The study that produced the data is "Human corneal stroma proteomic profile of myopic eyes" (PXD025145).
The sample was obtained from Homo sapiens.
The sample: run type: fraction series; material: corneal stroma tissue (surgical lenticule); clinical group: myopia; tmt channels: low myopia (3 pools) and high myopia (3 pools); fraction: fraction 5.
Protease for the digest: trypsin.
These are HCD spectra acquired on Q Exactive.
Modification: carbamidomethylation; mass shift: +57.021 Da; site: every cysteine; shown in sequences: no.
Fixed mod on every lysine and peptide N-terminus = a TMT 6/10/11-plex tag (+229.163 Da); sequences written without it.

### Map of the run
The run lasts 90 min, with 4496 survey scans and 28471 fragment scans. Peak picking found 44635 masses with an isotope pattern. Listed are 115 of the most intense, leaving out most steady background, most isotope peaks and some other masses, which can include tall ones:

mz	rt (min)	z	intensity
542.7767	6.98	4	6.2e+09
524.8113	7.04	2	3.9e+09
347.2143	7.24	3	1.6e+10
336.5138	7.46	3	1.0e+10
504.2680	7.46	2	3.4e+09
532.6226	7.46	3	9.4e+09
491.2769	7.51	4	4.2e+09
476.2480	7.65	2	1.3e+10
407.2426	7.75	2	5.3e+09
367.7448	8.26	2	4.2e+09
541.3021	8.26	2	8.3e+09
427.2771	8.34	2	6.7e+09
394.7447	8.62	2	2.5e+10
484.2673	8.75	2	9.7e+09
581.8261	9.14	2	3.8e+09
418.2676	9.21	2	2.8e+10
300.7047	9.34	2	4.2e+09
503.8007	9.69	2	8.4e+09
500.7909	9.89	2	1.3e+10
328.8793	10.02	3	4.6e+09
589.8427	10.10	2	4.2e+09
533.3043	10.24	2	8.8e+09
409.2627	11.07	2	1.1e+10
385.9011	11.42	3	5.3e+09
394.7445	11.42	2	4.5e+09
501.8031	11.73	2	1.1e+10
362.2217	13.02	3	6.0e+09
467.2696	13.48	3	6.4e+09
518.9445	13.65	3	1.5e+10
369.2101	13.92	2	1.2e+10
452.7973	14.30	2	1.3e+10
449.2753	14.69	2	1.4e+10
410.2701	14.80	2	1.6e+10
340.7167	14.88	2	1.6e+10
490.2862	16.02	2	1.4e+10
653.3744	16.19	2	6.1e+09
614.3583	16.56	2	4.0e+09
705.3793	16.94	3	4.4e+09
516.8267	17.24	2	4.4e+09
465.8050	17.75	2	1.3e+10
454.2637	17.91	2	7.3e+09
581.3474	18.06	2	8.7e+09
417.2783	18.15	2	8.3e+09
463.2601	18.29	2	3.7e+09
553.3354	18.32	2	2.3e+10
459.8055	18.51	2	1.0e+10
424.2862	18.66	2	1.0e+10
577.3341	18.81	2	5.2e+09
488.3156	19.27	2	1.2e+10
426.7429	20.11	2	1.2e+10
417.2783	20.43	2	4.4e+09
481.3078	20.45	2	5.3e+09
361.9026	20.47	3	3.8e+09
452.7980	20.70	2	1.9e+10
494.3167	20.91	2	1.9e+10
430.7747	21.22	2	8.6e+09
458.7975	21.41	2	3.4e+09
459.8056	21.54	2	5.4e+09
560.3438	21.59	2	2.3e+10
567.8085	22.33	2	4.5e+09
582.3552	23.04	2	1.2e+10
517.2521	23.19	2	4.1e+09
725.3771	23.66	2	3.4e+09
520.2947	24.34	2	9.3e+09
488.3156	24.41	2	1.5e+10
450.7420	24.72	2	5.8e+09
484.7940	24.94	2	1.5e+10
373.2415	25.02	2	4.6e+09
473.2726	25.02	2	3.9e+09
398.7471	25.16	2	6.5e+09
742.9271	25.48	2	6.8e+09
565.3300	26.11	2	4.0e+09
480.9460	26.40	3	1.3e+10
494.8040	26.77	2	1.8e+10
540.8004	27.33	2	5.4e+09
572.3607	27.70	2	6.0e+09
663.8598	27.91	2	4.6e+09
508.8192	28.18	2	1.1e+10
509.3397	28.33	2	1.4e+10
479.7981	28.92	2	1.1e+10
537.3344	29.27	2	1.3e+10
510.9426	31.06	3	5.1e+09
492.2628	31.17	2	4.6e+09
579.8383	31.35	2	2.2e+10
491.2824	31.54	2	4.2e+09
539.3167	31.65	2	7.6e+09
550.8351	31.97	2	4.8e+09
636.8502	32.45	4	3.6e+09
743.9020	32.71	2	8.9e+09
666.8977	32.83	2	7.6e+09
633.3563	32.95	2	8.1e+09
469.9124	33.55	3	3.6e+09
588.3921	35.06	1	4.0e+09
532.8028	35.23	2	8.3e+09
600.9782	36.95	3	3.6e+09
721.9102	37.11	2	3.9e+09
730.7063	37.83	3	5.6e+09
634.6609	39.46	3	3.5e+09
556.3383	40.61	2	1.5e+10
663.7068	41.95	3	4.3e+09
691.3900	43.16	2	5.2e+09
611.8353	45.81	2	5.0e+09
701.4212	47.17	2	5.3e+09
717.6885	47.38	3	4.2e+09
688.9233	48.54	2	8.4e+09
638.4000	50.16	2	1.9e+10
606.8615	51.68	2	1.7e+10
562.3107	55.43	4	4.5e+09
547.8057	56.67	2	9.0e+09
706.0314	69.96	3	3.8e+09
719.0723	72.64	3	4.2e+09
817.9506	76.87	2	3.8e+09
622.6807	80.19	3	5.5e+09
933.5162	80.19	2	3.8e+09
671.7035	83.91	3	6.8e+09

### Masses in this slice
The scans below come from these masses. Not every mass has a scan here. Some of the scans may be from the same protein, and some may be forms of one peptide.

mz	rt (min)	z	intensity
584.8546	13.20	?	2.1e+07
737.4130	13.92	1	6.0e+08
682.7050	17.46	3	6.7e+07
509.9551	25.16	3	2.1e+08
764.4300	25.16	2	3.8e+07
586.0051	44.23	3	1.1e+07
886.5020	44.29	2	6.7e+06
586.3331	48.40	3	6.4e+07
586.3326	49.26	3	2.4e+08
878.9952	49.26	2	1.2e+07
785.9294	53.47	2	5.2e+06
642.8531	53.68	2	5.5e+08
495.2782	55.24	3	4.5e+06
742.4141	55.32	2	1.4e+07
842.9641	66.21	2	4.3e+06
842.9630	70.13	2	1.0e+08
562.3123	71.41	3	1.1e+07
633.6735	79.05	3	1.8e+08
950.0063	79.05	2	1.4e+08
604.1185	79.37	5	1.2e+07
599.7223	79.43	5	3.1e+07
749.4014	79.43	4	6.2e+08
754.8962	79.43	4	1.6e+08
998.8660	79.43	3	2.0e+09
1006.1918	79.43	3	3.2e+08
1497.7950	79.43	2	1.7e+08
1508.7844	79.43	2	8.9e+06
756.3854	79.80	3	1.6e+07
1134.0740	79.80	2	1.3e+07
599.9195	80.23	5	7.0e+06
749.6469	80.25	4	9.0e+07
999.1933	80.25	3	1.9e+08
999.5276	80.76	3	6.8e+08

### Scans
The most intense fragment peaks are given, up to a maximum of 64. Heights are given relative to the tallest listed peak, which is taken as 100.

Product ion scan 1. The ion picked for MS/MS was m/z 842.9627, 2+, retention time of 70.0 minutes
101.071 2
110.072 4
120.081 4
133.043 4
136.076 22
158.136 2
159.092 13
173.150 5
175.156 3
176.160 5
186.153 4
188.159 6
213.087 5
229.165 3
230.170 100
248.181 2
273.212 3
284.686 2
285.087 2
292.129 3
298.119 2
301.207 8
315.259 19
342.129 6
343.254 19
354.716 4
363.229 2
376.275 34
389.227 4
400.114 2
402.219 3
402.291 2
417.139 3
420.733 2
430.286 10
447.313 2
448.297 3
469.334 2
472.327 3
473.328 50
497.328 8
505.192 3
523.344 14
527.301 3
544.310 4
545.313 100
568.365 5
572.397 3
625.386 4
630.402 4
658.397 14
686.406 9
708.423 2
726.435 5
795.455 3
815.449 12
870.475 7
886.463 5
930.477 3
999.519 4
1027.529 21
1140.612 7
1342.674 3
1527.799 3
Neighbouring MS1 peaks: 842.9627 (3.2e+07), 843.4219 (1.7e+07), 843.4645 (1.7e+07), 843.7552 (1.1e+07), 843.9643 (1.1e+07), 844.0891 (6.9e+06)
Assignments: {"F immonium": 120.081, "Y immonium": 136.076, "int. PD": 213.087, "intact tag": 230.170, "a1": 315.259, "int. PDE": 342.129, "b1": 343.254, "y1": 376.275, "a2": 402.291, "b2": 430.286, "int. PDEY": 505.192, "y2": 523.344, "b3-H2O": 527.301, "b3": 545.313, "a4": 630.402, "b4": 658.397, "y3": 686.406, "y4": 815.449, "b6": 870.475, "y5": 930.477, "b7": 999.519, "y6": 1027.529, "y7": 1140.612, "y9": 1342.674}
What it could be:
#1 ISN(+0.98)IPDEYFK: 99%
From: Lumican (LUM, P51884)

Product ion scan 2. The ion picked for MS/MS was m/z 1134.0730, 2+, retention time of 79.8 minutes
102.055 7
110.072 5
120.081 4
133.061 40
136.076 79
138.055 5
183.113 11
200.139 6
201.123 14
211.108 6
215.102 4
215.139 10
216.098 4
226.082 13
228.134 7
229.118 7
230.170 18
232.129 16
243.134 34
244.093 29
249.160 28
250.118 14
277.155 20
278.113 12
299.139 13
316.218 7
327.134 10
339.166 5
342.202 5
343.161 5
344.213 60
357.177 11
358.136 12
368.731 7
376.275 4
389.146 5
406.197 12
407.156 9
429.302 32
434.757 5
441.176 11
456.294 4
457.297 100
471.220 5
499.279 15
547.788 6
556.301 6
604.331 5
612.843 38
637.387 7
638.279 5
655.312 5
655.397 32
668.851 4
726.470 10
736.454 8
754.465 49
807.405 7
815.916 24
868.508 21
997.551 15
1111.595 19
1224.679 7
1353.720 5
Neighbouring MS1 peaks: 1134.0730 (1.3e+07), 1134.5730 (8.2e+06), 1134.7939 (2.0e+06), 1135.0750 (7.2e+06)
Assignments: {"E immonium": 102.055, "y1": 133.061, "Y immonium": 136.076, "int. TV-H2O": 183.113, "int. NL-CO": 200.139, "int. TV": 201.123, "int. EV-H2O": 211.108, "y2-NH3": 215.102, "int. LE-CO": 215.139, "int. NE-CO": 216.098, "int. NE-H2O": 226.082, "int. NL": 228.134, "int. EV": 229.118, "intact tag": 230.170, "y2": 232.129, "int. LE": 243.134, "int. NE": 244.093, "int. YL-CO": 249.160, "int. NY-CO": 250.118, "int. YL": 277.155, "int. NY": 278.113, "int. YY-CO": 299.139, "a1": 316.218, "int. YY": 327.134, "int. ENL-H2O": 339.166, "int. LEV": 342.202, "y3-H2O": 343.161, "b1": 344.213, "int. ENL": 357.177, "int. NEN": 358.136, "int. ENY-H2O": 389.146, "int. YLE": 406.197, "int. ENY": 407.156, "a2": 429.302, "int. NYY": 441.176, "b2": 457.297, "int. NENL": 471.220, "b4-H2O": 637.387, "b4": 655.397, "a5": 726.470, "b5-H2O": 736.454, "b5": 754.465, "b6": 868.508, "b7": 997.551, "b8": 1111.595, "b9": 1224.679, "b10": 1353.720}
What it could be:
#1 NIPTVNENLENYYLEVN: 99%
From: Lumican (LUM, P51884)

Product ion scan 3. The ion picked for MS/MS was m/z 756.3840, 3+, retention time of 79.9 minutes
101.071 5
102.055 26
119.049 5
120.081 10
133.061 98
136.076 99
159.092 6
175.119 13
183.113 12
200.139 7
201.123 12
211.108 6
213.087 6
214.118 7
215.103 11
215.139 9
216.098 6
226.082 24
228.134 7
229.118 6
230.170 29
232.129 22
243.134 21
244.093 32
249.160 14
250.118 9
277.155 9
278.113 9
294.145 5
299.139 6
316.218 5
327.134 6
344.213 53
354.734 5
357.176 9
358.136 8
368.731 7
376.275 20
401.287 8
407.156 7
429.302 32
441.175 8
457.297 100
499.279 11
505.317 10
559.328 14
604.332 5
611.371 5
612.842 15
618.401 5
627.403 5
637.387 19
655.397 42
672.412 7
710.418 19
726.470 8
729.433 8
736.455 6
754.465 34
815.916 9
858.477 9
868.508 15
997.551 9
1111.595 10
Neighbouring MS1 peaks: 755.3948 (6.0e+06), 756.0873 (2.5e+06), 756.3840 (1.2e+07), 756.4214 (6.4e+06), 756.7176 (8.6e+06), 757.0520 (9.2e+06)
Same neutral mass as scan 2, in a different charge state and at about the same time. The peaks in common include that scan's b2, b4, b5, b6, b7, b8, y1 and y2.
Assignments: {"E immonium": 102.055, "y1": 133.061, "Y immonium": 136.076, "int. TV-H2O": 183.113, "int. NL-CO": 200.139, "int. TV": 201.123, "int. EV-H2O": 211.108, "y2-H2O": 214.118, "y2-NH3": 215.103, "int. LE-CO": 215.139, "int. NE-CO": 216.098, "int. NE-H2O": 226.082, "int. NL": 228.134, "int. EV": 229.118, "intact tag": 230.170, "y2": 232.129, "int. LE": 243.134, "int. NE": 244.093, "int. YL-CO": 249.160, "int. NY-CO": 250.118, "int. YL": 277.155, "int. NY": 278.113, "int. YY-CO": 299.139, "a1": 316.218, "int. YY": 327.134, "b1": 344.213, "int. ENL": 357.176, "int. NEN": 358.136, "int. ENY": 407.156, "a2": 429.302, "int. NYY": 441.175, "b2": 457.297, "a4": 627.403, "b4-H2O": 637.387, "b4": 655.397, "a5": 726.470, "b5-H2O": 736.455, "b5": 754.465, "b6": 868.508, "b7": 997.551, "b8": 1111.595}
What it could be:
#1 NIPTVNENLENYYLEVN: 99%
From: Lumican (LUM, P51884)

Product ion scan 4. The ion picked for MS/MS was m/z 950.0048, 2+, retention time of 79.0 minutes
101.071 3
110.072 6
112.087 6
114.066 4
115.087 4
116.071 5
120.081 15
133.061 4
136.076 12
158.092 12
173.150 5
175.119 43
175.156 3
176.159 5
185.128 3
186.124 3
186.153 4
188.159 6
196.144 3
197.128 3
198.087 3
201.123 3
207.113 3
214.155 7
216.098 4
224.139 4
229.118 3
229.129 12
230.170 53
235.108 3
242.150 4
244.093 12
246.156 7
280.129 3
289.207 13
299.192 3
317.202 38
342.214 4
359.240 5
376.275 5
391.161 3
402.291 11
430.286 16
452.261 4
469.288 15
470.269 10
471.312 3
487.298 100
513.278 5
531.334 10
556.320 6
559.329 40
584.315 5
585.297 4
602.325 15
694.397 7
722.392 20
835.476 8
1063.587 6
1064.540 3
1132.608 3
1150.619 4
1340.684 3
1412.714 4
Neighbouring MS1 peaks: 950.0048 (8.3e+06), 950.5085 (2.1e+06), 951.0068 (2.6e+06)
Assignments: {"Q immonium": 101.071, "R-NH3 immonium": 112.087, "F immonium": 120.081, "Y immonium": 136.076, "y1-NH3": 158.092, "y1": 175.119, "int. IA": 185.128, "int. LS": 201.123, "int. SF-CO": 207.113, "int. QI-CO": 214.155, "int. N(+0.98)Q-CO": 216.098, "int. LD": 229.118, "y2-NH3": 229.129, "intact tag": 230.170, "int. SF": 235.108, "int. QI": 242.150, "int. N(+0.98)Q": 244.093, "y2": 246.156, "a1": 289.207, "b1": 317.202, "y3-NH3": 342.214, "y3": 359.240, "int. FN(+0.98)Q": 391.161, "a2": 402.291, "b2": 430.286, "y4-H2O": 469.288, "y4-NH3": 470.269, "y4": 487.298, "a3": 531.334, "b3": 559.329, "y5-NH3": 585.297, "y5": 602.325, "a4": 694.397, "b4": 722.392, "b5": 835.476, "b7": 1063.587, "y9": 1064.540, "b8-H2O": 1132.608, "b8": 1150.619, "y11": 1340.684, "b10": 1412.714}
What it could be:
#1 SLEYLDLSFN(+0.98)QIAR: 99%
From: Lumican (LUM, P51884)

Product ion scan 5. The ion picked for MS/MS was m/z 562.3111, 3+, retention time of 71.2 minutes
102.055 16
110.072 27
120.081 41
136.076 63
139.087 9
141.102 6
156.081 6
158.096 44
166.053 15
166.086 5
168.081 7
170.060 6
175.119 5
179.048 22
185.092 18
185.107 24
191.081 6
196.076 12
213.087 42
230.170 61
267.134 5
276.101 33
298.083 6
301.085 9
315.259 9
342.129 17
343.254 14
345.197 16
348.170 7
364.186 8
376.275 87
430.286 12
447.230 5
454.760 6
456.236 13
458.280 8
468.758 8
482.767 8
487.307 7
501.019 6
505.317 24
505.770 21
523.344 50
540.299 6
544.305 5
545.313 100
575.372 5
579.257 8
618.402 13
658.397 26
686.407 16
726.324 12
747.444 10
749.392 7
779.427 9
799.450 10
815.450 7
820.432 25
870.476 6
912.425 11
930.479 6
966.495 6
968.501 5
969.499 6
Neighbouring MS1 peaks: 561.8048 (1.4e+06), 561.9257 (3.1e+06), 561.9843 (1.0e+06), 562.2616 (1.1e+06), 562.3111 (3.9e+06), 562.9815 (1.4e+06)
The same neutral mass as scan 1, in a different charge state. Shared peaks include that scan's b3, b4, b6, y1, y2, y3, y4 and y5.
Assignments: {"E immonium": 102.055, "F immonium": 120.081, "Y immonium": 136.076, "intact tag": 230.170, "a1": 315.259, "int. PDE": 342.129, "b1": 343.254, "y1": 376.275, "b2": 430.286, "y2": 523.344, "b3": 545.313, "b4": 658.397, "y3": 686.407, "y4": 815.450, "b6": 870.476, "y5": 930.479}
What it could be:
#1 ISN(+0.98)IPDEYFK: 99%
From: Lumican (LUM, P51884)

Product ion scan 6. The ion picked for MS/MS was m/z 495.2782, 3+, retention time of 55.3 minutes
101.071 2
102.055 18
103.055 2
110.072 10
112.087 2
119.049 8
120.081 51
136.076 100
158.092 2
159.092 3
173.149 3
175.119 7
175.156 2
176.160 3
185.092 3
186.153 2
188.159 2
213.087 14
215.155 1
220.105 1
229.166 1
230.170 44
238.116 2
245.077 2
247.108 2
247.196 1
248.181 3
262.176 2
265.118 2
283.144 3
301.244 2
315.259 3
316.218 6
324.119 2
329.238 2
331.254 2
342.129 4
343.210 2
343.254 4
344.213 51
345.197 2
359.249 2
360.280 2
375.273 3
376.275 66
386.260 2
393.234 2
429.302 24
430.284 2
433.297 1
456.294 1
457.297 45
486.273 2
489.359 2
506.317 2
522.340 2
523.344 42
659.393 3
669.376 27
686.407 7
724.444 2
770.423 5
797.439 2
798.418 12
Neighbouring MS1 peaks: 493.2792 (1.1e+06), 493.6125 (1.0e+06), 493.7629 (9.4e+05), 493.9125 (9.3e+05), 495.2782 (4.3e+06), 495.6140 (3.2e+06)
Relative to scan 1, this peptide measures about 201.10 Da lighter. The peaks in common include that scan's y1, y2 and y3. Shifted by that mass: scan 1's b3 to 344.213 (b1 here), b4 to 457.297 (b2 here), b6 to 669.376 (b4 here), b7 to 798.418 (b5 here).
Assignments: {"E immonium": 102.055, "F immonium": 120.081, "Y immonium": 136.076, "int. PD-CO": 185.092, "int. PD": 213.087, "intact tag": 230.170, "int. DE": 245.077, "y2²⁺": 262.176, "a1": 316.218, "int. PDE-H2O": 324.119, "int. PDE": 342.129, "b1": 344.213, "y1-NH3": 359.249, "y1": 376.275, "a2": 429.302, "b2": 457.297, "y2-NH3": 506.317, "y2": 523.344, "b4": 669.376, "y3": 686.407, "a5": 770.423, "y4-H2O": 797.439, "b5": 798.418}
What it could be:
#1 NIPDEYFK: 99%
From: Lumican (LUM, P51884)

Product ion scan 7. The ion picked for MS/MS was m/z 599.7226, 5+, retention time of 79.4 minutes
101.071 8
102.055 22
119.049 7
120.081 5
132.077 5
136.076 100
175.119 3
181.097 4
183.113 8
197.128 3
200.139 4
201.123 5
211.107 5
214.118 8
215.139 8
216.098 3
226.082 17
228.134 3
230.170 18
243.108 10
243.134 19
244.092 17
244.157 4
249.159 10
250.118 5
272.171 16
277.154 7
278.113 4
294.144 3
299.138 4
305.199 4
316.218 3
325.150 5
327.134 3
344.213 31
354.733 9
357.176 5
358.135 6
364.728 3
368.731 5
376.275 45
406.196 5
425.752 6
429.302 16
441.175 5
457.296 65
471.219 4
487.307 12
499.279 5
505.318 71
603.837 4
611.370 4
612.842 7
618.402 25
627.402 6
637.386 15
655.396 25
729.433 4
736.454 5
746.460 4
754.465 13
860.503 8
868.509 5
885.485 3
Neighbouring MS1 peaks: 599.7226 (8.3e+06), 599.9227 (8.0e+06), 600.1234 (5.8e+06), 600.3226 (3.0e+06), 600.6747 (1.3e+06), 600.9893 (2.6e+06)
Compared with scan 2, this peptide measures about 727.45 Da heavier. Shared peaks include scan 2's b1, b2, b4, b5 and b6. Moved by the same mass: scan 2's y1 to 860.503 (y5 here).
Assignments: {"Q immonium": 101.071, "E immonium": 102.055, "Y immonium": 136.076, "int. TV-H2O": 183.113, "int. NL-CO": 200.139, "int. TV": 201.123, "int. VN": 214.118, "int. LE-CO": 215.139, "int. NE-CO": 216.098, "int. NE-H2O": 226.082, "int. NL": 228.134, "intact tag": 230.170, "int. NQ": 243.108, "int. LE": 243.134, "int. NE": 244.092, "y2-H2O²⁺": 244.157, "int. YL-CO": 249.159, "int. NY-CO": 250.118, "int. YL": 277.154, "int. NY": 278.113, "int. YY-CO": 299.138, "a1": 316.218, "int. YY": 327.134, "b1": 344.213, "int. ENL": 357.176, "int. NEN": 358.135, "y4-H2O²⁺": 364.728, "y1": 376.275, "int. YLE": 406.196, "a2": 429.302, "int. NYY": 441.175, "b2": 457.296, "int. NENL": 471.219, "y2-H2O": 487.307, "y2": 505.318, "y3": 618.402, "a4": 627.402, "b4-H2O": 637.386, "b4": 655.396, "y4-NH3": 729.433, "b5-H2O": 736.454, "y4": 746.460, "b5": 754.465, "y5": 860.503, "b6": 868.509}
What it could be:
#1 NIPTVNENLENYYLEVNQLEK: 99%
From: Lumican (LUM, P51884)

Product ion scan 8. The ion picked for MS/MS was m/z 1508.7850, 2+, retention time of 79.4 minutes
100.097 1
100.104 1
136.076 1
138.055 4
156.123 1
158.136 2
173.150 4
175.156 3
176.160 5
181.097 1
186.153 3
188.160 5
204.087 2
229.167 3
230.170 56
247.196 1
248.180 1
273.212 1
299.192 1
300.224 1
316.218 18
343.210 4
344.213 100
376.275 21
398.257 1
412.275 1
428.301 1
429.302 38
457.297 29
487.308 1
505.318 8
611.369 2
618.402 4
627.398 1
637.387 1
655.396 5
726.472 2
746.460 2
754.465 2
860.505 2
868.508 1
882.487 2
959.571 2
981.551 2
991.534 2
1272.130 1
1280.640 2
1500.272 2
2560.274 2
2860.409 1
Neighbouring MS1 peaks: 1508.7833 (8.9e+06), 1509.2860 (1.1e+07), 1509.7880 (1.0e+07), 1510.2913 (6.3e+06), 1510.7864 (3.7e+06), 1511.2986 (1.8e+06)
Relative to scan 7, the neutral mass is about 21.98 Da heavier. Recurring here: that scan's b4, b5, b6, y1, y2, y3, y4 and y5.
Assignments: {"Y immonium": 136.076, "intact tag": 230.170, "a1": 316.218, "b1": 344.213, "y1": 376.275, "a2": 429.302, "b2": 457.297, "y2-H2O": 487.308, "y2": 505.318, "y3": 618.402, "a4": 627.398, "b4-H2O": 637.387, "b4": 655.396, "a5": 726.472, "y4": 746.460, "b5": 754.465, "y5": 860.505, "b6": 868.508, "y6": 959.571, "y19-NH3²⁺": 1272.130, "y19²⁺": 1280.640, "prec-NH3²⁺": 1500.272, "y19": 2560.274}
What it could be:
#1 NIPTVNENLENYYLEVNQLEK with a sodium ion in place of a proton (+21.982 Da) (unlocalised): 90%
From: Lumican (LUM, P51884)

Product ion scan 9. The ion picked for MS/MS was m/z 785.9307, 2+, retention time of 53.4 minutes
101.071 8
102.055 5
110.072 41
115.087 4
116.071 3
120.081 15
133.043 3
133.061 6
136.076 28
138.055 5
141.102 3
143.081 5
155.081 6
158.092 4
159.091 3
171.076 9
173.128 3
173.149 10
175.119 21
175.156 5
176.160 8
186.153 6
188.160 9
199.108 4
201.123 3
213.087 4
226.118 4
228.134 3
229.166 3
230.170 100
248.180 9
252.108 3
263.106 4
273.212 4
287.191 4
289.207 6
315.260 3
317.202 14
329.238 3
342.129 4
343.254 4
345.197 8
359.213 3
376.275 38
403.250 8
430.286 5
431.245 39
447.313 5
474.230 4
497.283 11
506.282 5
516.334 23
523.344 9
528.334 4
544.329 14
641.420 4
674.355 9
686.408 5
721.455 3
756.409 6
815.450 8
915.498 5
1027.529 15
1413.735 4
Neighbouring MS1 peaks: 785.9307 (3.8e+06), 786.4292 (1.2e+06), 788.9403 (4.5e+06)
Relative to scan 6, the neutral mass is about 87.03 Da heavier. Recurring here: scan 6's y1, y2 and y3. Shifted by that mass: that scan's b1 to 431.245 (b2 here), b2 to 544.329 (b3 here), b4 to 756.409 (b5 here).
Assignments: {"E immonium": 102.055, "F immonium": 120.081, "Y immonium": 136.076, "intact tag": 230.170, "a1": 289.207, "b1": 317.202, "int. PDE": 342.129, "y1": 376.275, "a2": 403.250, "b2": 431.245, "a3": 516.334, "y2": 523.344, "b3": 544.329, "y3": 686.408, "b5": 756.409, "y4": 815.450, "y6": 1027.529}
What it could be:
#1 SNIPDEYFK: 99%
From: Lumican (LUM, P51884)

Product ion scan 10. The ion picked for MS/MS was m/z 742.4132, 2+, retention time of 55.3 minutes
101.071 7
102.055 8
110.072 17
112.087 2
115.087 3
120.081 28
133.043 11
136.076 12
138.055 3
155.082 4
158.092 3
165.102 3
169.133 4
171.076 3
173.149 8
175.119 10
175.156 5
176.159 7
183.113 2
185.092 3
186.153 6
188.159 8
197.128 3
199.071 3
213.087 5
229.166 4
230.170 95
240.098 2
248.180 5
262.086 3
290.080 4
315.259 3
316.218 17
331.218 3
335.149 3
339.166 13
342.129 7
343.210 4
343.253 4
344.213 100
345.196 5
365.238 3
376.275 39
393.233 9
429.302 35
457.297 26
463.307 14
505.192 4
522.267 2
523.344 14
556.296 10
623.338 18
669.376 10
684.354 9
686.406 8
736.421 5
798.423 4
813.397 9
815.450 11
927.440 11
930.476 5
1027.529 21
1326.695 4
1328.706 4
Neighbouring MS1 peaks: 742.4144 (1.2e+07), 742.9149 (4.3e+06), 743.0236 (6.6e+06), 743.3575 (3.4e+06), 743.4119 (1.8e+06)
Same neutral mass as scan 6, at another charge and at about the same time. The peaks in common include scan 6's b1, b2, b4, b5, y1, y2 and y3.
Assignments: {"E immonium": 102.055, "F immonium": 120.081, "Y immonium": 136.076, "int. PD-CO": 185.092, "int. PD": 213.087, "intact tag": 230.170, "a1": 316.218, "int. PDE": 342.129, "b1": 344.213, "y1": 376.275, "a2": 429.302, "b2": 457.297, "int. PDEY": 505.192, "y2": 523.344, "b4": 669.376, "y3": 686.406, "b5": 798.423, "y4": 815.450, "y5": 930.476, "y6": 1027.529}
What it could be:
#1 NIPDEYFK: 99%
From: Lumican (LUM, P51884)

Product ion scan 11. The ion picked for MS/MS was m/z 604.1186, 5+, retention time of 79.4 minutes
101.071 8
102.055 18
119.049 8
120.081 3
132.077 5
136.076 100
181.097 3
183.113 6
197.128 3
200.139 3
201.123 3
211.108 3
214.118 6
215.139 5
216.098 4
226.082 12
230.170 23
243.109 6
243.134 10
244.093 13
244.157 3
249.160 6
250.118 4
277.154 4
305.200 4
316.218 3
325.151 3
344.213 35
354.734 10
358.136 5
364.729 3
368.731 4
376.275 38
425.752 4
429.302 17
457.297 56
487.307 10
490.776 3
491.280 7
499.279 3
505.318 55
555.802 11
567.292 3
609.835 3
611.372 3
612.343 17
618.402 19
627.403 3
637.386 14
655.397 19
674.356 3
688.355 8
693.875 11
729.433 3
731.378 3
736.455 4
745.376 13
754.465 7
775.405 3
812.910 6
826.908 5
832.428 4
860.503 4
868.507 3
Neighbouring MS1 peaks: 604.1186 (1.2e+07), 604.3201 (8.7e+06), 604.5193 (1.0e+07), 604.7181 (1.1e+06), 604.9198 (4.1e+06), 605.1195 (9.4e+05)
The same neutral mass as scan 8, at another charge and at about the same time. The peaks in common include scan 8's b2, b4, b5, b6, y1, y2, y3 and y5.
Assignments: {"Q immonium": 101.071, "E immonium": 102.055, "Y immonium": 136.076, "int. TV-H2O": 183.113, "int. TV": 201.123, "int. VN": 214.118, "int. LE-CO": 215.139, "int. NE-CO": 216.098, "int. NE-H2O": 226.082, "intact tag": 230.170, "int. NQ": 243.109, "int. LE": 243.134, "int. NE": 244.093, "y2-H2O²⁺": 244.157, "int. YL-CO": 249.160, "int. YL": 277.154, "a1": 316.218, "b1": 344.213, "int. NEN": 358.136, "y4-H2O²⁺": 364.729, "y1": 376.275, "a2": 429.302, "b2": 457.297, "y2-H2O": 487.307, "y2": 505.318, "y7²⁺": 555.802, "y8²⁺": 612.343, "y3": 618.402, "a4": 627.403, "b4-H2O": 637.386, "b4": 655.397, "y9²⁺": 693.875, "y4-NH3": 729.433, "b5-H2O": 736.455, "b5": 754.465, "y10²⁺": 775.405, "y11²⁺": 832.428, "y5": 860.503, "b6": 868.507}
What it could be:
#1 NIPTVNENLENYYLEVNQLEK, carrying a sodium ion in place of a proton (+21.982 Da) at an undetermined site: 90%
From: Lumican (LUM, P51884)

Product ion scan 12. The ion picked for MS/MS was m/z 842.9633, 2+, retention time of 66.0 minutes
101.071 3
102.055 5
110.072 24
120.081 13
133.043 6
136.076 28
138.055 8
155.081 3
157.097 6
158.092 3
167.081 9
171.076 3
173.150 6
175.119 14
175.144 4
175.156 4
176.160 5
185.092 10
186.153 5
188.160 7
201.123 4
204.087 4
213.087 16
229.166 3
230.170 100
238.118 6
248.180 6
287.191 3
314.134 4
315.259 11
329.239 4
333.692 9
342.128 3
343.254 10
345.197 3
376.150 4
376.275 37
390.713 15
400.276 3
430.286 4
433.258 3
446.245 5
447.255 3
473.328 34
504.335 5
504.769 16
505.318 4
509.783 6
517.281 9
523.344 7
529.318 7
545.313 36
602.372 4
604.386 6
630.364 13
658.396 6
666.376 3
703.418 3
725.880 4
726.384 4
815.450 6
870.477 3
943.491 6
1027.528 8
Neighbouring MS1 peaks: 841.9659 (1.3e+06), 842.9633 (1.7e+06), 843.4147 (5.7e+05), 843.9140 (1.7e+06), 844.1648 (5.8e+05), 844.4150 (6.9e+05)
The same neutral mass as scan 5, in a different charge state, but 5 min earlier. Recurring here: that scan's b1, b2, b3, b4, b6, y1, y2 and y4.
Assignments: {"E immonium": 102.055, "F immonium": 120.081, "Y immonium": 136.076, "intact tag": 230.170, "a1": 315.259, "int. PDE": 342.128, "b1": 343.254, "y1": 376.275, "b2": 430.286, "y2": 523.344, "b3": 545.313, "b4": 658.396, "y4": 815.450, "b6": 870.477, "y6": 1027.528}
What it could be:
#1 ISN(+0.98)IPDEYFK: 99%
From: Lumican (LUM, P51884)

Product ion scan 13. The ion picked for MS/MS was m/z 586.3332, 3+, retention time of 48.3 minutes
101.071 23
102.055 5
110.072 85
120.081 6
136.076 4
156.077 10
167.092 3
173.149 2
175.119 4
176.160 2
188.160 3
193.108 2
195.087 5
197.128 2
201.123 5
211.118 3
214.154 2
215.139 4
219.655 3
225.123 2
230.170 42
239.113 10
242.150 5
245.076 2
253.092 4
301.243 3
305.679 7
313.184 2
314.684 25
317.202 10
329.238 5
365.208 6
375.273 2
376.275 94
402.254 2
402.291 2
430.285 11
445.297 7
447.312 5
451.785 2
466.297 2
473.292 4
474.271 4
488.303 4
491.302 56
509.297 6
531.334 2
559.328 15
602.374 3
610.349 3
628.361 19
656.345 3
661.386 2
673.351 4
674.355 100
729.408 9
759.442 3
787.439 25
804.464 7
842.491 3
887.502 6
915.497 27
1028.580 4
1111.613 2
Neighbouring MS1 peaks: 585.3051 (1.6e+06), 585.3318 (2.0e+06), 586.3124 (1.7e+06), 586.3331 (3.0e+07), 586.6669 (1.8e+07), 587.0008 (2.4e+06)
Assignments: {"Q immonium": 101.071, "E immonium": 102.055, "H immonium": 110.072, "int. LT-H2O": 197.128, "int. TH-CO": 211.118, "int. LQ-CO": 214.154, "int. LT": 215.139, "intact tag": 230.170, "int. TH": 239.113, "int. LQ": 242.150, "int. ED": 245.076, "int. HN(+0.98)": 253.092, "y3²⁺": 314.684, "b1": 317.202, "y4²⁺": 365.208, "y1": 376.275, "a2": 402.291, "b2": 430.285, "y2-H2O": 473.292, "y2-NH3": 474.271, "y2": 491.302, "a3": 531.334, "b3": 559.328, "y3-H2O": 610.349, "y3": 628.361, "b4-H2O": 656.345, "b4": 674.355, "y4": 729.408, "a5": 759.442, "b5": 787.439, "y5": 842.491, "a6": 887.502, "b6": 915.497, "b7": 1028.580, "b8-H2O": 1111.613}
What it could be:
#1 SLEDLQLTHN(+0.98)K: 99%
From: Lumican (LUM, P51884)

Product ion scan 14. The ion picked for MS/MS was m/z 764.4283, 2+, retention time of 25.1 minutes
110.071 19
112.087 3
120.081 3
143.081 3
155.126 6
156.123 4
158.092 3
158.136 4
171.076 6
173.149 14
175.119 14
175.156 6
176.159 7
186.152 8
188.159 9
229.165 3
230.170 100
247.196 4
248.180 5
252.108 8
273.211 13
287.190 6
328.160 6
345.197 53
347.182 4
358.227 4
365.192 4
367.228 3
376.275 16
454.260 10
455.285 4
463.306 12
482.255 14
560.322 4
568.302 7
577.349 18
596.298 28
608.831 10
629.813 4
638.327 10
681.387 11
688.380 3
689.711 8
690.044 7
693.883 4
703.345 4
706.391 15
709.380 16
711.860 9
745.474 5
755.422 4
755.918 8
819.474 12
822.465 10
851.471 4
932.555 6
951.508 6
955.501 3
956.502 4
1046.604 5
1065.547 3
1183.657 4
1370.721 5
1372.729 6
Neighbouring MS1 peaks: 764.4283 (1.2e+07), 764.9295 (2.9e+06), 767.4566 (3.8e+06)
Assignments: {"H immonium": 110.071, "intact tag": 230.170, "int. HN": 252.108, "b1": 345.197, "int. HNL": 365.192, "y1": 376.275, "a2": 454.260, "y2": 463.306, "b2": 482.255, "y3-NH3": 560.322, "a3": 568.302, "y3": 577.349, "b3": 596.298, "a4": 681.387, "y4-H2O": 688.380, "y4": 706.391, "b4": 709.380, "prec-H2O²⁺": 755.422, "prec-NH3²⁺": 755.918, "y5": 819.474, "b5": 822.465, "y6": 932.555, "b6": 951.508, "y7": 1046.604, "b7": 1065.547, "y8": 1183.657}
What it could be:
#1 DHNLLENSK: 99%
From: Lumican (LUM, P51884)

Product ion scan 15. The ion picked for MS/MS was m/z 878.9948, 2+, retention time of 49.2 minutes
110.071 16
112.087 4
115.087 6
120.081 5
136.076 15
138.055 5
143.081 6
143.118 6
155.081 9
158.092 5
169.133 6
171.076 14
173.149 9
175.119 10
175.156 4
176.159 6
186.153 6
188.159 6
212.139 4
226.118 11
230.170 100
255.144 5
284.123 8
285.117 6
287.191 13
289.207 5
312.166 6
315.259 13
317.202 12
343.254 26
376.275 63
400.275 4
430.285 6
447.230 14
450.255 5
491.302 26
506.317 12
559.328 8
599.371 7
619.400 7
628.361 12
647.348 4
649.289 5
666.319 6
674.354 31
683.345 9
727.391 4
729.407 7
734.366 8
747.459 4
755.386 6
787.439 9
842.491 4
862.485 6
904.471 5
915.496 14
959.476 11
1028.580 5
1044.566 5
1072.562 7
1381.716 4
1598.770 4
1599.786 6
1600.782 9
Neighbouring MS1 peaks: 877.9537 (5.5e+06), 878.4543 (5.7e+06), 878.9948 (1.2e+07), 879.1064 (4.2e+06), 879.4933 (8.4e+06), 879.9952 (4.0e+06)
Same neutral mass as scan 13, in a different charge state. Recurring here: that scan's b5, b6, b7, y1, y2, y3, y4 and y5.
Assignments: {"H immonium": 110.071, "intact tag": 230.170, "a1": 289.207, "b1": 317.202, "y1": 376.275, "b2": 430.285, "y2": 491.302, "b3": 559.328, "y3": 628.361, "b4": 674.354, "y4": 729.407, "b5": 787.439, "y5": 842.491, "b6": 915.496, "b7": 1028.580, "b10": 1381.716}
What it could be:
#1 SLEDLQLTHN(+0.98)K: 99%
From: Lumican (LUM, P51884)

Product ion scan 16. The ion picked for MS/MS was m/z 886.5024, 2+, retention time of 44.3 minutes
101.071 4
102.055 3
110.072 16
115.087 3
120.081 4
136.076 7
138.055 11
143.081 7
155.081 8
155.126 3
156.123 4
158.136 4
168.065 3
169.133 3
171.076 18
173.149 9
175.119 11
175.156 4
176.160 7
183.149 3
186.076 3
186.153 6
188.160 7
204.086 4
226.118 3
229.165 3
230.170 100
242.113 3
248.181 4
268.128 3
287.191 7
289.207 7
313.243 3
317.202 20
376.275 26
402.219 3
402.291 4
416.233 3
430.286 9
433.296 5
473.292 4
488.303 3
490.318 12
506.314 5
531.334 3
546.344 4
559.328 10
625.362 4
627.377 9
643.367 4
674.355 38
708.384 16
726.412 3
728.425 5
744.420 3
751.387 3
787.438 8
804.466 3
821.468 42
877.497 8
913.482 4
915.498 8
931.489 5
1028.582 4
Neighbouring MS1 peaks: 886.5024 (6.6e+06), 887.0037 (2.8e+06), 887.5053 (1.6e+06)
Against scan 13, the neutral mass is about 15.01 Da heavier. Shared peaks include that scan's b1, b2, b3, b4, b5, b6, b7 and y1. Shifted by that mass: scan 13's y3 to 643.367, y4 to 744.420.
Assignments: {"Q immonium": 101.071, "E immonium": 102.055, "H immonium": 110.072, "intact tag": 230.170, "a1": 289.207, "b1": 317.202, "y1": 376.275, "a2": 402.291, "b2": 430.286, "y2-NH3": 473.292, "y2": 490.318, "a3": 531.334, "b3": 559.328, "y3-H2O": 625.362, "y3": 643.367, "b4": 674.355, "y4-H2O": 726.412, "y4": 744.420, "b5": 787.438, "prec-H2O²⁺": 877.497, "b6": 915.498, "b7": 1028.582}
What it could be:
#1 SLEDLQLTH(+15.99)NK: 75%
From: Lumican (LUM, P51884), if the peptide is right

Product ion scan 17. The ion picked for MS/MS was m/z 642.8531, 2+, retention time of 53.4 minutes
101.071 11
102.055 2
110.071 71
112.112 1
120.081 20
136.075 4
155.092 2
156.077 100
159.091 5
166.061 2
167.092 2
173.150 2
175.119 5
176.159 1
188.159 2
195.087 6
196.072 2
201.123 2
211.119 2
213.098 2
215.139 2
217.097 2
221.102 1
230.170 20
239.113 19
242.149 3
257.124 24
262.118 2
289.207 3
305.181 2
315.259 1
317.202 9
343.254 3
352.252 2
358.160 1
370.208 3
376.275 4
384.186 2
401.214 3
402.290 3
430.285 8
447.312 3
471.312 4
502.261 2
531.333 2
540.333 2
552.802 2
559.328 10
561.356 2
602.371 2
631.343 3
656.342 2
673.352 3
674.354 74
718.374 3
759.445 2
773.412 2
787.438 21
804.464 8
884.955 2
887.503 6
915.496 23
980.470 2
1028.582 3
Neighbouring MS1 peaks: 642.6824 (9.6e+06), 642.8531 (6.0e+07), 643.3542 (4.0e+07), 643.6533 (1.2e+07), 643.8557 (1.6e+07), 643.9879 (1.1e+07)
Against scan 15, this peptide measures about 472.28 Da lighter. Shared peaks include that scan's b1, b2, b3, b4, b5, b6 and b7. Shifted by that mass: that scan's y3 to 156.077 (y1 here), y4 to 257.124 (y2 here), y5 to 370.208 (y3 here).
Assignments: {"Q immonium": 101.071, "E immonium": 102.055, "H immonium": 110.071, "y1": 156.077, "int. LT": 215.139, "intact tag": 230.170, "y2-H2O": 239.113, "int. LQ": 242.149, "y2": 257.124, "a1": 289.207, "b1": 317.202, "int. LED": 358.160, "y3": 370.208, "a2": 402.290, "b2": 430.285, "a3": 531.333, "b3": 559.328, "b4-H2O": 656.342, "b4": 674.354, "a5": 759.445, "b5": 787.438, "a6": 887.503, "b6": 915.496, "b7": 1028.582}
What it could be:
#1 SLEDLQLTH: 99%
From: Lumican (LUM, P51884)

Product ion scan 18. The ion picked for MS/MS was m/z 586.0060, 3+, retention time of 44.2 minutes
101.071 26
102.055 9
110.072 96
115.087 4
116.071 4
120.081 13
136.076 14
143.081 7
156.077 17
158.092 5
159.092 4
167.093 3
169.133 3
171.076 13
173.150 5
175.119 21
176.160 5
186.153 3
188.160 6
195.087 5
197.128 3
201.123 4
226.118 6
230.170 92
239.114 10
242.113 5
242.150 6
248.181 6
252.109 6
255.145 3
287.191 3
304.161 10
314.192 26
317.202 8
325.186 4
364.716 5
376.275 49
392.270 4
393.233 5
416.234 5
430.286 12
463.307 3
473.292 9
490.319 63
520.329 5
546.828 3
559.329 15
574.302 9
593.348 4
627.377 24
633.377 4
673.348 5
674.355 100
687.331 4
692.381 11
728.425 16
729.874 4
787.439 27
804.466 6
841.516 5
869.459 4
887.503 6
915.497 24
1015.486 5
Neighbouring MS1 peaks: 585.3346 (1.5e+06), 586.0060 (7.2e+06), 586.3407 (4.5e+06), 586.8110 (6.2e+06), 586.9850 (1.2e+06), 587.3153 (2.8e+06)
Relative to scan 15, this peptide measures about 0.98 Da lighter. The peaks in common include that scan's b1, b2, b3, b4, b5, b6 and y1. Shifted by that mass: scan 15's y2 to 490.319, y3 to 627.377, y4 to 728.425, y5 to 841.516.
Assignments: {"Q immonium": 101.071, "E immonium": 102.055, "H immonium": 110.072, "intact tag": 230.170, "int. TH": 239.114, "int. LQ": 242.150, "int. HN": 252.109, "y3²⁺": 314.192, "b1": 317.202, "y4²⁺": 364.716, "y1": 376.275, "b2": 430.286, "y2-NH3": 473.292, "y2": 490.319, "b3": 559.329, "y3": 627.377, "b4": 674.355, "y4": 728.425, "b5": 787.439, "y5": 841.516, "a6": 887.503, "b6": 915.497}
What it could be:
#1 SLEDLQLTHNK: 99%
From: Lumican (LUM, P51884)

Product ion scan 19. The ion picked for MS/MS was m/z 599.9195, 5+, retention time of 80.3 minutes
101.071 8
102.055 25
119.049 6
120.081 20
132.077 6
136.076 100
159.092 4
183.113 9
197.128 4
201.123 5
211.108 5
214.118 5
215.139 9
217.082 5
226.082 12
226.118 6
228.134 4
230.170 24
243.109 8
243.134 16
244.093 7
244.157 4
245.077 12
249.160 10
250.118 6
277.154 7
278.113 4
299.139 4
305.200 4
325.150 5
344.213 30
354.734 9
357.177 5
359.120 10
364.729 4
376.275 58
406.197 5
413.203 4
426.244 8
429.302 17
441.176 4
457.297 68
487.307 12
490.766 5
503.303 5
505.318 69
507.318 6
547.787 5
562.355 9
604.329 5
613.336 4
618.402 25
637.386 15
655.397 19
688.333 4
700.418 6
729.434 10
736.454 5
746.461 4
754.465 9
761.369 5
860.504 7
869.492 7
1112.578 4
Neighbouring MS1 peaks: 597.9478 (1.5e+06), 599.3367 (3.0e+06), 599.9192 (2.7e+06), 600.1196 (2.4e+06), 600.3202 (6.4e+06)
Relative to scan 7, the neutral mass is about 0.98 Da heavier. Recurring here: scan 7's b2, b4, b5, y1, y2, y3, y4 and y5. Shifted by that mass: scan 7's b6 to 869.492.
Assignments: {"Q immonium": 101.071, "E immonium": 102.055, "Y immonium": 136.076, "int. TV-H2O": 183.113, "int. TV": 201.123, "int. VN": 214.118, "int. LE-CO": 215.139, "int. N(+0.98)E-CO": 217.082, "int. EN-H2O": 226.082, "int. NL": 228.134, "intact tag": 230.170, "int. NQ": 243.109, "int. LE": 243.134, "int. EN": 244.093, "y2-H2O²⁺": 244.157, "int. N(+0.98)E": 245.077, "int. YL-CO": 249.160, "int. NY-CO": 250.118, "int. YL": 277.154, "int. NY": 278.113, "b1": 344.213, "int. ENL": 357.177, "int. N(+0.98)EN": 359.120, "y4-H2O²⁺": 364.729, "y1": 376.275, "int. YLE": 406.197, "int. PTVN(+0.98)": 413.203, "a2": 429.302, "int. NYY": 441.176, "b2": 457.297, "y2-H2O": 487.307, "y2": 505.318, "y3": 618.402, "b4-H2O": 637.386, "b4": 655.397, "y4-NH3": 729.434, "b5-H2O": 736.454, "y4": 746.461, "b5": 754.465, "y5": 860.504, "b6": 869.492, "b8": 1112.578}
What it could be:
#1 NIPTVN(+0.98)ENLENYYLEVNQLEK: 90%
#2 NIPTVNEN(+0.98)LENYYLEVNQLEK: 5%
Same sequence; the site is what is uncertain.
From: Lumican (LUM, P51884)

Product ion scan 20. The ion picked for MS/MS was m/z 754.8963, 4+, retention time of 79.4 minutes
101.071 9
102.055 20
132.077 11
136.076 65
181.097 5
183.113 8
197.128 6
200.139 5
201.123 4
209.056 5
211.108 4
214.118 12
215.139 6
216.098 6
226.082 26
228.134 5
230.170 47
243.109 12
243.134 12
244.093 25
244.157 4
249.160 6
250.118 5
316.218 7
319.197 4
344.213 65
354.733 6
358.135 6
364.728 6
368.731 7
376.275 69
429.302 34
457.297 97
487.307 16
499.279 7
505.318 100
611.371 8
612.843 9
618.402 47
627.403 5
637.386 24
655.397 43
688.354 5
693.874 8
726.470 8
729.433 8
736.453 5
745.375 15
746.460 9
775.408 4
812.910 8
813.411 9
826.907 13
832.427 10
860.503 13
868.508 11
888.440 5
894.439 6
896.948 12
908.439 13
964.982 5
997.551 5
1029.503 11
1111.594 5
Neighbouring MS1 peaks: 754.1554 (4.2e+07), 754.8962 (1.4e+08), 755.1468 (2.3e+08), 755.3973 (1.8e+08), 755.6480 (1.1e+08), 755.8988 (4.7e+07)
Assignments: nothing assigned
What it could be: no reliable match

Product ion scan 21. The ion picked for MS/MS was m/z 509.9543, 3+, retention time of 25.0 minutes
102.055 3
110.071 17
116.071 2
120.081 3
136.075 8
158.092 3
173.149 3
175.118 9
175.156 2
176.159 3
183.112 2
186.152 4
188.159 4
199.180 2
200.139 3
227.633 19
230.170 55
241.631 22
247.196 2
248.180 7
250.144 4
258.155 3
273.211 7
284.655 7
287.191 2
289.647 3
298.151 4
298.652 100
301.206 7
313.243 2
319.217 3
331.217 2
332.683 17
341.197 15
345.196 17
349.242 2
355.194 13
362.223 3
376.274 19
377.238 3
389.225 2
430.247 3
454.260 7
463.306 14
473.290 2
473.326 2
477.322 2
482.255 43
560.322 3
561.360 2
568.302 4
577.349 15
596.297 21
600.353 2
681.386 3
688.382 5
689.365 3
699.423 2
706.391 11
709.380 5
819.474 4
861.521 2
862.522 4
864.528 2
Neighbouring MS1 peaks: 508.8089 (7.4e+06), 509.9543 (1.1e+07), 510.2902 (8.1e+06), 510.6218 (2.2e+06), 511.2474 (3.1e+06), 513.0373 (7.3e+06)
The same neutral mass as scan 14, in a different charge state and at about the same time. Shared peaks include that scan's b2, b3, b4, y1, y2, y3, y4 and y5.
Assignments: {"E immonium": 102.055, "H immonium": 110.071, "intact tag": 230.170, "b2²⁺": 241.631, "b3-H2O²⁺": 289.647, "b3²⁺": 298.652, "b1": 345.196, "b4²⁺": 355.194, "y1": 376.274, "a2": 454.260, "y2": 463.306, "b2": 482.255, "y3-NH3": 560.322, "a3": 568.302, "y3": 577.349, "b3": 596.297, "a4": 681.386, "y4-H2O": 688.382, "y4-NH3": 689.365, "y4": 706.391, "b4": 709.380, "y5": 819.474}
What it could be:
#1 DHNLLENSK: 99%
From: Lumican (LUM, P51884)

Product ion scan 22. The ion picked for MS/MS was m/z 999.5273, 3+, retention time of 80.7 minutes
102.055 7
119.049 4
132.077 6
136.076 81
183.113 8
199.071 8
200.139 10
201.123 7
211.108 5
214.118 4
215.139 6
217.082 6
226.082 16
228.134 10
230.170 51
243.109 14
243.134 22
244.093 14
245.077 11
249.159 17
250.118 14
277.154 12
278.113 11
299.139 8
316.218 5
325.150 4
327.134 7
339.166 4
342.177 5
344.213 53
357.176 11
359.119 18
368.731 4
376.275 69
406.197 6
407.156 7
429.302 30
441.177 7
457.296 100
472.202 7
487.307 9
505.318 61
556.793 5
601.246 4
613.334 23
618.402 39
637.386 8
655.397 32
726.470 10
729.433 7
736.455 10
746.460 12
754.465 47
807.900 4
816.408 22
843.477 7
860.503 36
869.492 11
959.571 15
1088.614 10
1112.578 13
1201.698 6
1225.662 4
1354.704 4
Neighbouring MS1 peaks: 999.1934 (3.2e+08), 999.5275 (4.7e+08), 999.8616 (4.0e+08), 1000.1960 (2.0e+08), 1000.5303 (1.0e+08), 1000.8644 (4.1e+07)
Assignments: {"E immonium": 102.055, "Y immonium": 136.076, "int. TV-H2O": 183.113, "int. NL-CO": 200.139, "int. TV": 201.123, "int. VN": 214.118, "int. LE-CO": 215.139, "int. N(+0.98)E-CO": 217.082, "int. EN-H2O": 226.082, "int. NL": 228.134, "intact tag": 230.170, "int. NQ": 243.109, "int. LE": 243.134, "int. EN": 244.093, "int. N(+0.98)E": 245.077, "int. YL-CO": 249.159, "int. NY-CO": 250.118, "int. YL": 277.154, "int. NY": 278.113, "int. YY-CO": 299.139, "a1": 316.218, "int. YY": 327.134, "int. ENL-H2O": 339.166, "int. VNQ": 342.177, "b1": 344.213, "int. ENL": 357.176, "int. N(+0.98)EN": 359.119, "y1": 376.275, "int. YLE": 406.197, "int. ENY": 407.156, "a2": 429.302, "int. NYY": 441.177, "b2": 457.296, "int. N(+0.98)ENL": 472.202, "y2-H2O": 487.307, "y2": 505.318, "y3": 618.402, "b4-H2O": 637.386, "b4": 655.397, "a5": 726.470, "y4-NH3": 729.433, "b5-H2O": 736.455, "y4": 746.460, "b5": 754.465, "y5-NH3": 843.477, "y5": 860.503, "b6": 869.492, "y6": 959.571, "y7": 1088.614, "b8": 1112.578, "y8": 1201.698, "b9": 1225.662, "b10": 1354.704}
What it could be:
#1 NIPTVN(+0.98)ENLENYYLEVNQLEK with an M+1 precursor: 90%
From: Lumican (LUM, P51884)

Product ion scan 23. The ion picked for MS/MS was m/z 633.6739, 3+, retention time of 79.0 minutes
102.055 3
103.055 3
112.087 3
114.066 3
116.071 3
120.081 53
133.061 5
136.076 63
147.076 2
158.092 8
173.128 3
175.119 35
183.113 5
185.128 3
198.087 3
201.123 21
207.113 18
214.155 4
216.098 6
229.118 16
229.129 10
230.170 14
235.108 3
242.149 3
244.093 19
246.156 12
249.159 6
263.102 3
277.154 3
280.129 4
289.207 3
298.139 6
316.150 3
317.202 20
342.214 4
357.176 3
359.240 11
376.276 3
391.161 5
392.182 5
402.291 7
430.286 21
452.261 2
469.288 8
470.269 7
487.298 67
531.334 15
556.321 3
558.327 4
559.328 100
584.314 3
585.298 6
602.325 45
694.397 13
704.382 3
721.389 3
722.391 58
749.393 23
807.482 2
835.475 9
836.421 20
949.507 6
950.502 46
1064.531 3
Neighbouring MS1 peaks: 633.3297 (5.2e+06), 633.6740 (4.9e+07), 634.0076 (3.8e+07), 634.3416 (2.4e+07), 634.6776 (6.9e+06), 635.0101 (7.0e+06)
The same neutral mass as scan 4, in a different charge state and at about the same time. Shared peaks include scan 4's b4, b5, y1, y2, y3, y4, y5 and y9.
Assignments: {"E immonium": 102.055, "R-NH3 immonium": 112.087, "F immonium": 120.081, "Y immonium": 136.076, "y1-NH3": 158.092, "int. LS-CO": 173.128, "y1": 175.119, "int. LS-H2O": 183.113, "int. IA": 185.128, "int. LS": 201.123, "int. SF-CO": 207.113, "int. QI-CO": 214.155, "int. N(+0.98)Q-CO": 216.098, "int. LD": 229.118, "y2-NH3": 229.129, "intact tag": 230.170, "int. SF": 235.108, "int. QI": 242.149, "int. N(+0.98)Q": 244.093, "y2": 246.156, "int. YL-CO": 249.159, "int. FN(+0.98)": 263.102, "int. YL": 277.154, "a1": 289.207, "int. DLS-H2O": 298.139, "int. DLS": 316.150, "b1": 317.202, "y3-NH3": 342.214, "int. N(+0.98)QI": 357.176, "y3": 359.240, "int. FN(+0.98)Q": 391.161, "int. YLD": 392.182, "a2": 402.291, "b2": 430.286, "y4-H2O": 469.288, "y4-NH3": 470.269, "y4": 487.298, "a3": 531.334, "b3": 559.328, "y5-NH3": 585.298, "y5": 602.325, "a4": 694.397, "b4-H2O": 704.382, "b4": 722.391, "y6": 749.393, "a5": 807.482, "b5": 835.475, "y7": 836.421, "y8": 949.507, "b6": 950.502, "y9": 1064.531}
What it could be:
#1 SLEYLDLSFN(+0.98)QIAR: 99%
From: Lumican (LUM, P51884)

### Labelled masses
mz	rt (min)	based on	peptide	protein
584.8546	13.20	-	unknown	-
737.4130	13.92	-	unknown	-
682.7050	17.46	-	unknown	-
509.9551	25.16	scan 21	DHNLLENSK	LUM
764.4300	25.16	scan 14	DHNLLENSK	LUM
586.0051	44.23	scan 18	SLEDLQLTHNK	LUM
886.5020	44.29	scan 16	SLEDLQLTH(+15.99)NK (uncertain)	LUM, if the peptide is right
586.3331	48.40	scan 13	SLEDLQLTHN(+0.98)K	LUM
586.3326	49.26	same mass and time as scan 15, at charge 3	SLEDLQLTHN(+0.98)K	LUM
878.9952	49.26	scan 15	SLEDLQLTHN(+0.98)K	LUM
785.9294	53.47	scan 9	SNIPDEYFK	LUM
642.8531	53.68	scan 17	SLEDLQLTH	LUM
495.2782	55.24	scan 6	NIPDEYFK	LUM
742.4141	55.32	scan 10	NIPDEYFK	LUM
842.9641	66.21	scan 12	ISN(+0.98)IPDEYFK	LUM
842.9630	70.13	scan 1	ISN(+0.98)IPDEYFK	LUM
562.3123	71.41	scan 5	ISN(+0.98)IPDEYFK	LUM
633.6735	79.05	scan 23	SLEYLDLSFN(+0.98)QIAR	LUM
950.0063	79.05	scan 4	SLEYLDLSFN(+0.98)QIAR	LUM
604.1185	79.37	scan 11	NIPTVNENLENYYLEVNQLEK plus a sodium ion in place of a proton (+21.982 Da), site not determined	LUM
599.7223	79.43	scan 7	NIPTVNENLENYYLEVNQLEK	LUM
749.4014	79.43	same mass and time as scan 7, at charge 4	NIPTVNENLENYYLEVNQLEK	LUM
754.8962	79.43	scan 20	unknown	-
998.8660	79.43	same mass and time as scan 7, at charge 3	NIPTVNENLENYYLEVNQLEK	LUM
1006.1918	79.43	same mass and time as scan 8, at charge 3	NIPTVNENLENYYLEVNQLEK with a sodium ion in place of a proton (+21.982 Da) (unlocalised)	LUM
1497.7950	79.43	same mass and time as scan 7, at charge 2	NIPTVNENLENYYLEVNQLEK	LUM
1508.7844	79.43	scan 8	NIPTVNENLENYYLEVNQLEK, carrying a sodium ion in place of a proton (+21.982 Da) at an undetermined site	LUM
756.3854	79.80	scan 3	NIPTVNENLENYYLEVN	LUM
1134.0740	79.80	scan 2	NIPTVNENLENYYLEVN	LUM
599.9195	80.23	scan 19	NIPTVN(+0.98)ENLENYYLEVNQLEK (site uncertain)	LUM
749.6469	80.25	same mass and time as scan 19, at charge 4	NIPTVN(+0.98)ENLENYYLEVNQLEK (site uncertain)	LUM
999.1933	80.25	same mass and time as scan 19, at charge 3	NIPTVN(+0.98)ENLENYYLEVNQLEK (site uncertain)	LUM
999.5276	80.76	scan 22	NIPTVN(+0.98)ENLENYYLEVNQLEK with an M+1 precursor	LUM

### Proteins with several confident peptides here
- Scans 1, 2, 3, 4, 5, 6, 7, 8, 9, 10, 11, 12, 13, 14, 15, 17, 18, 19, 21, 22 and 23: 9 peptides of Lumican (LUM, P51884). These scans cover residues 98-106, 138-148, 185-198, 217-226 and 268-288 of its 338 residues. Scan 16 may belong here too.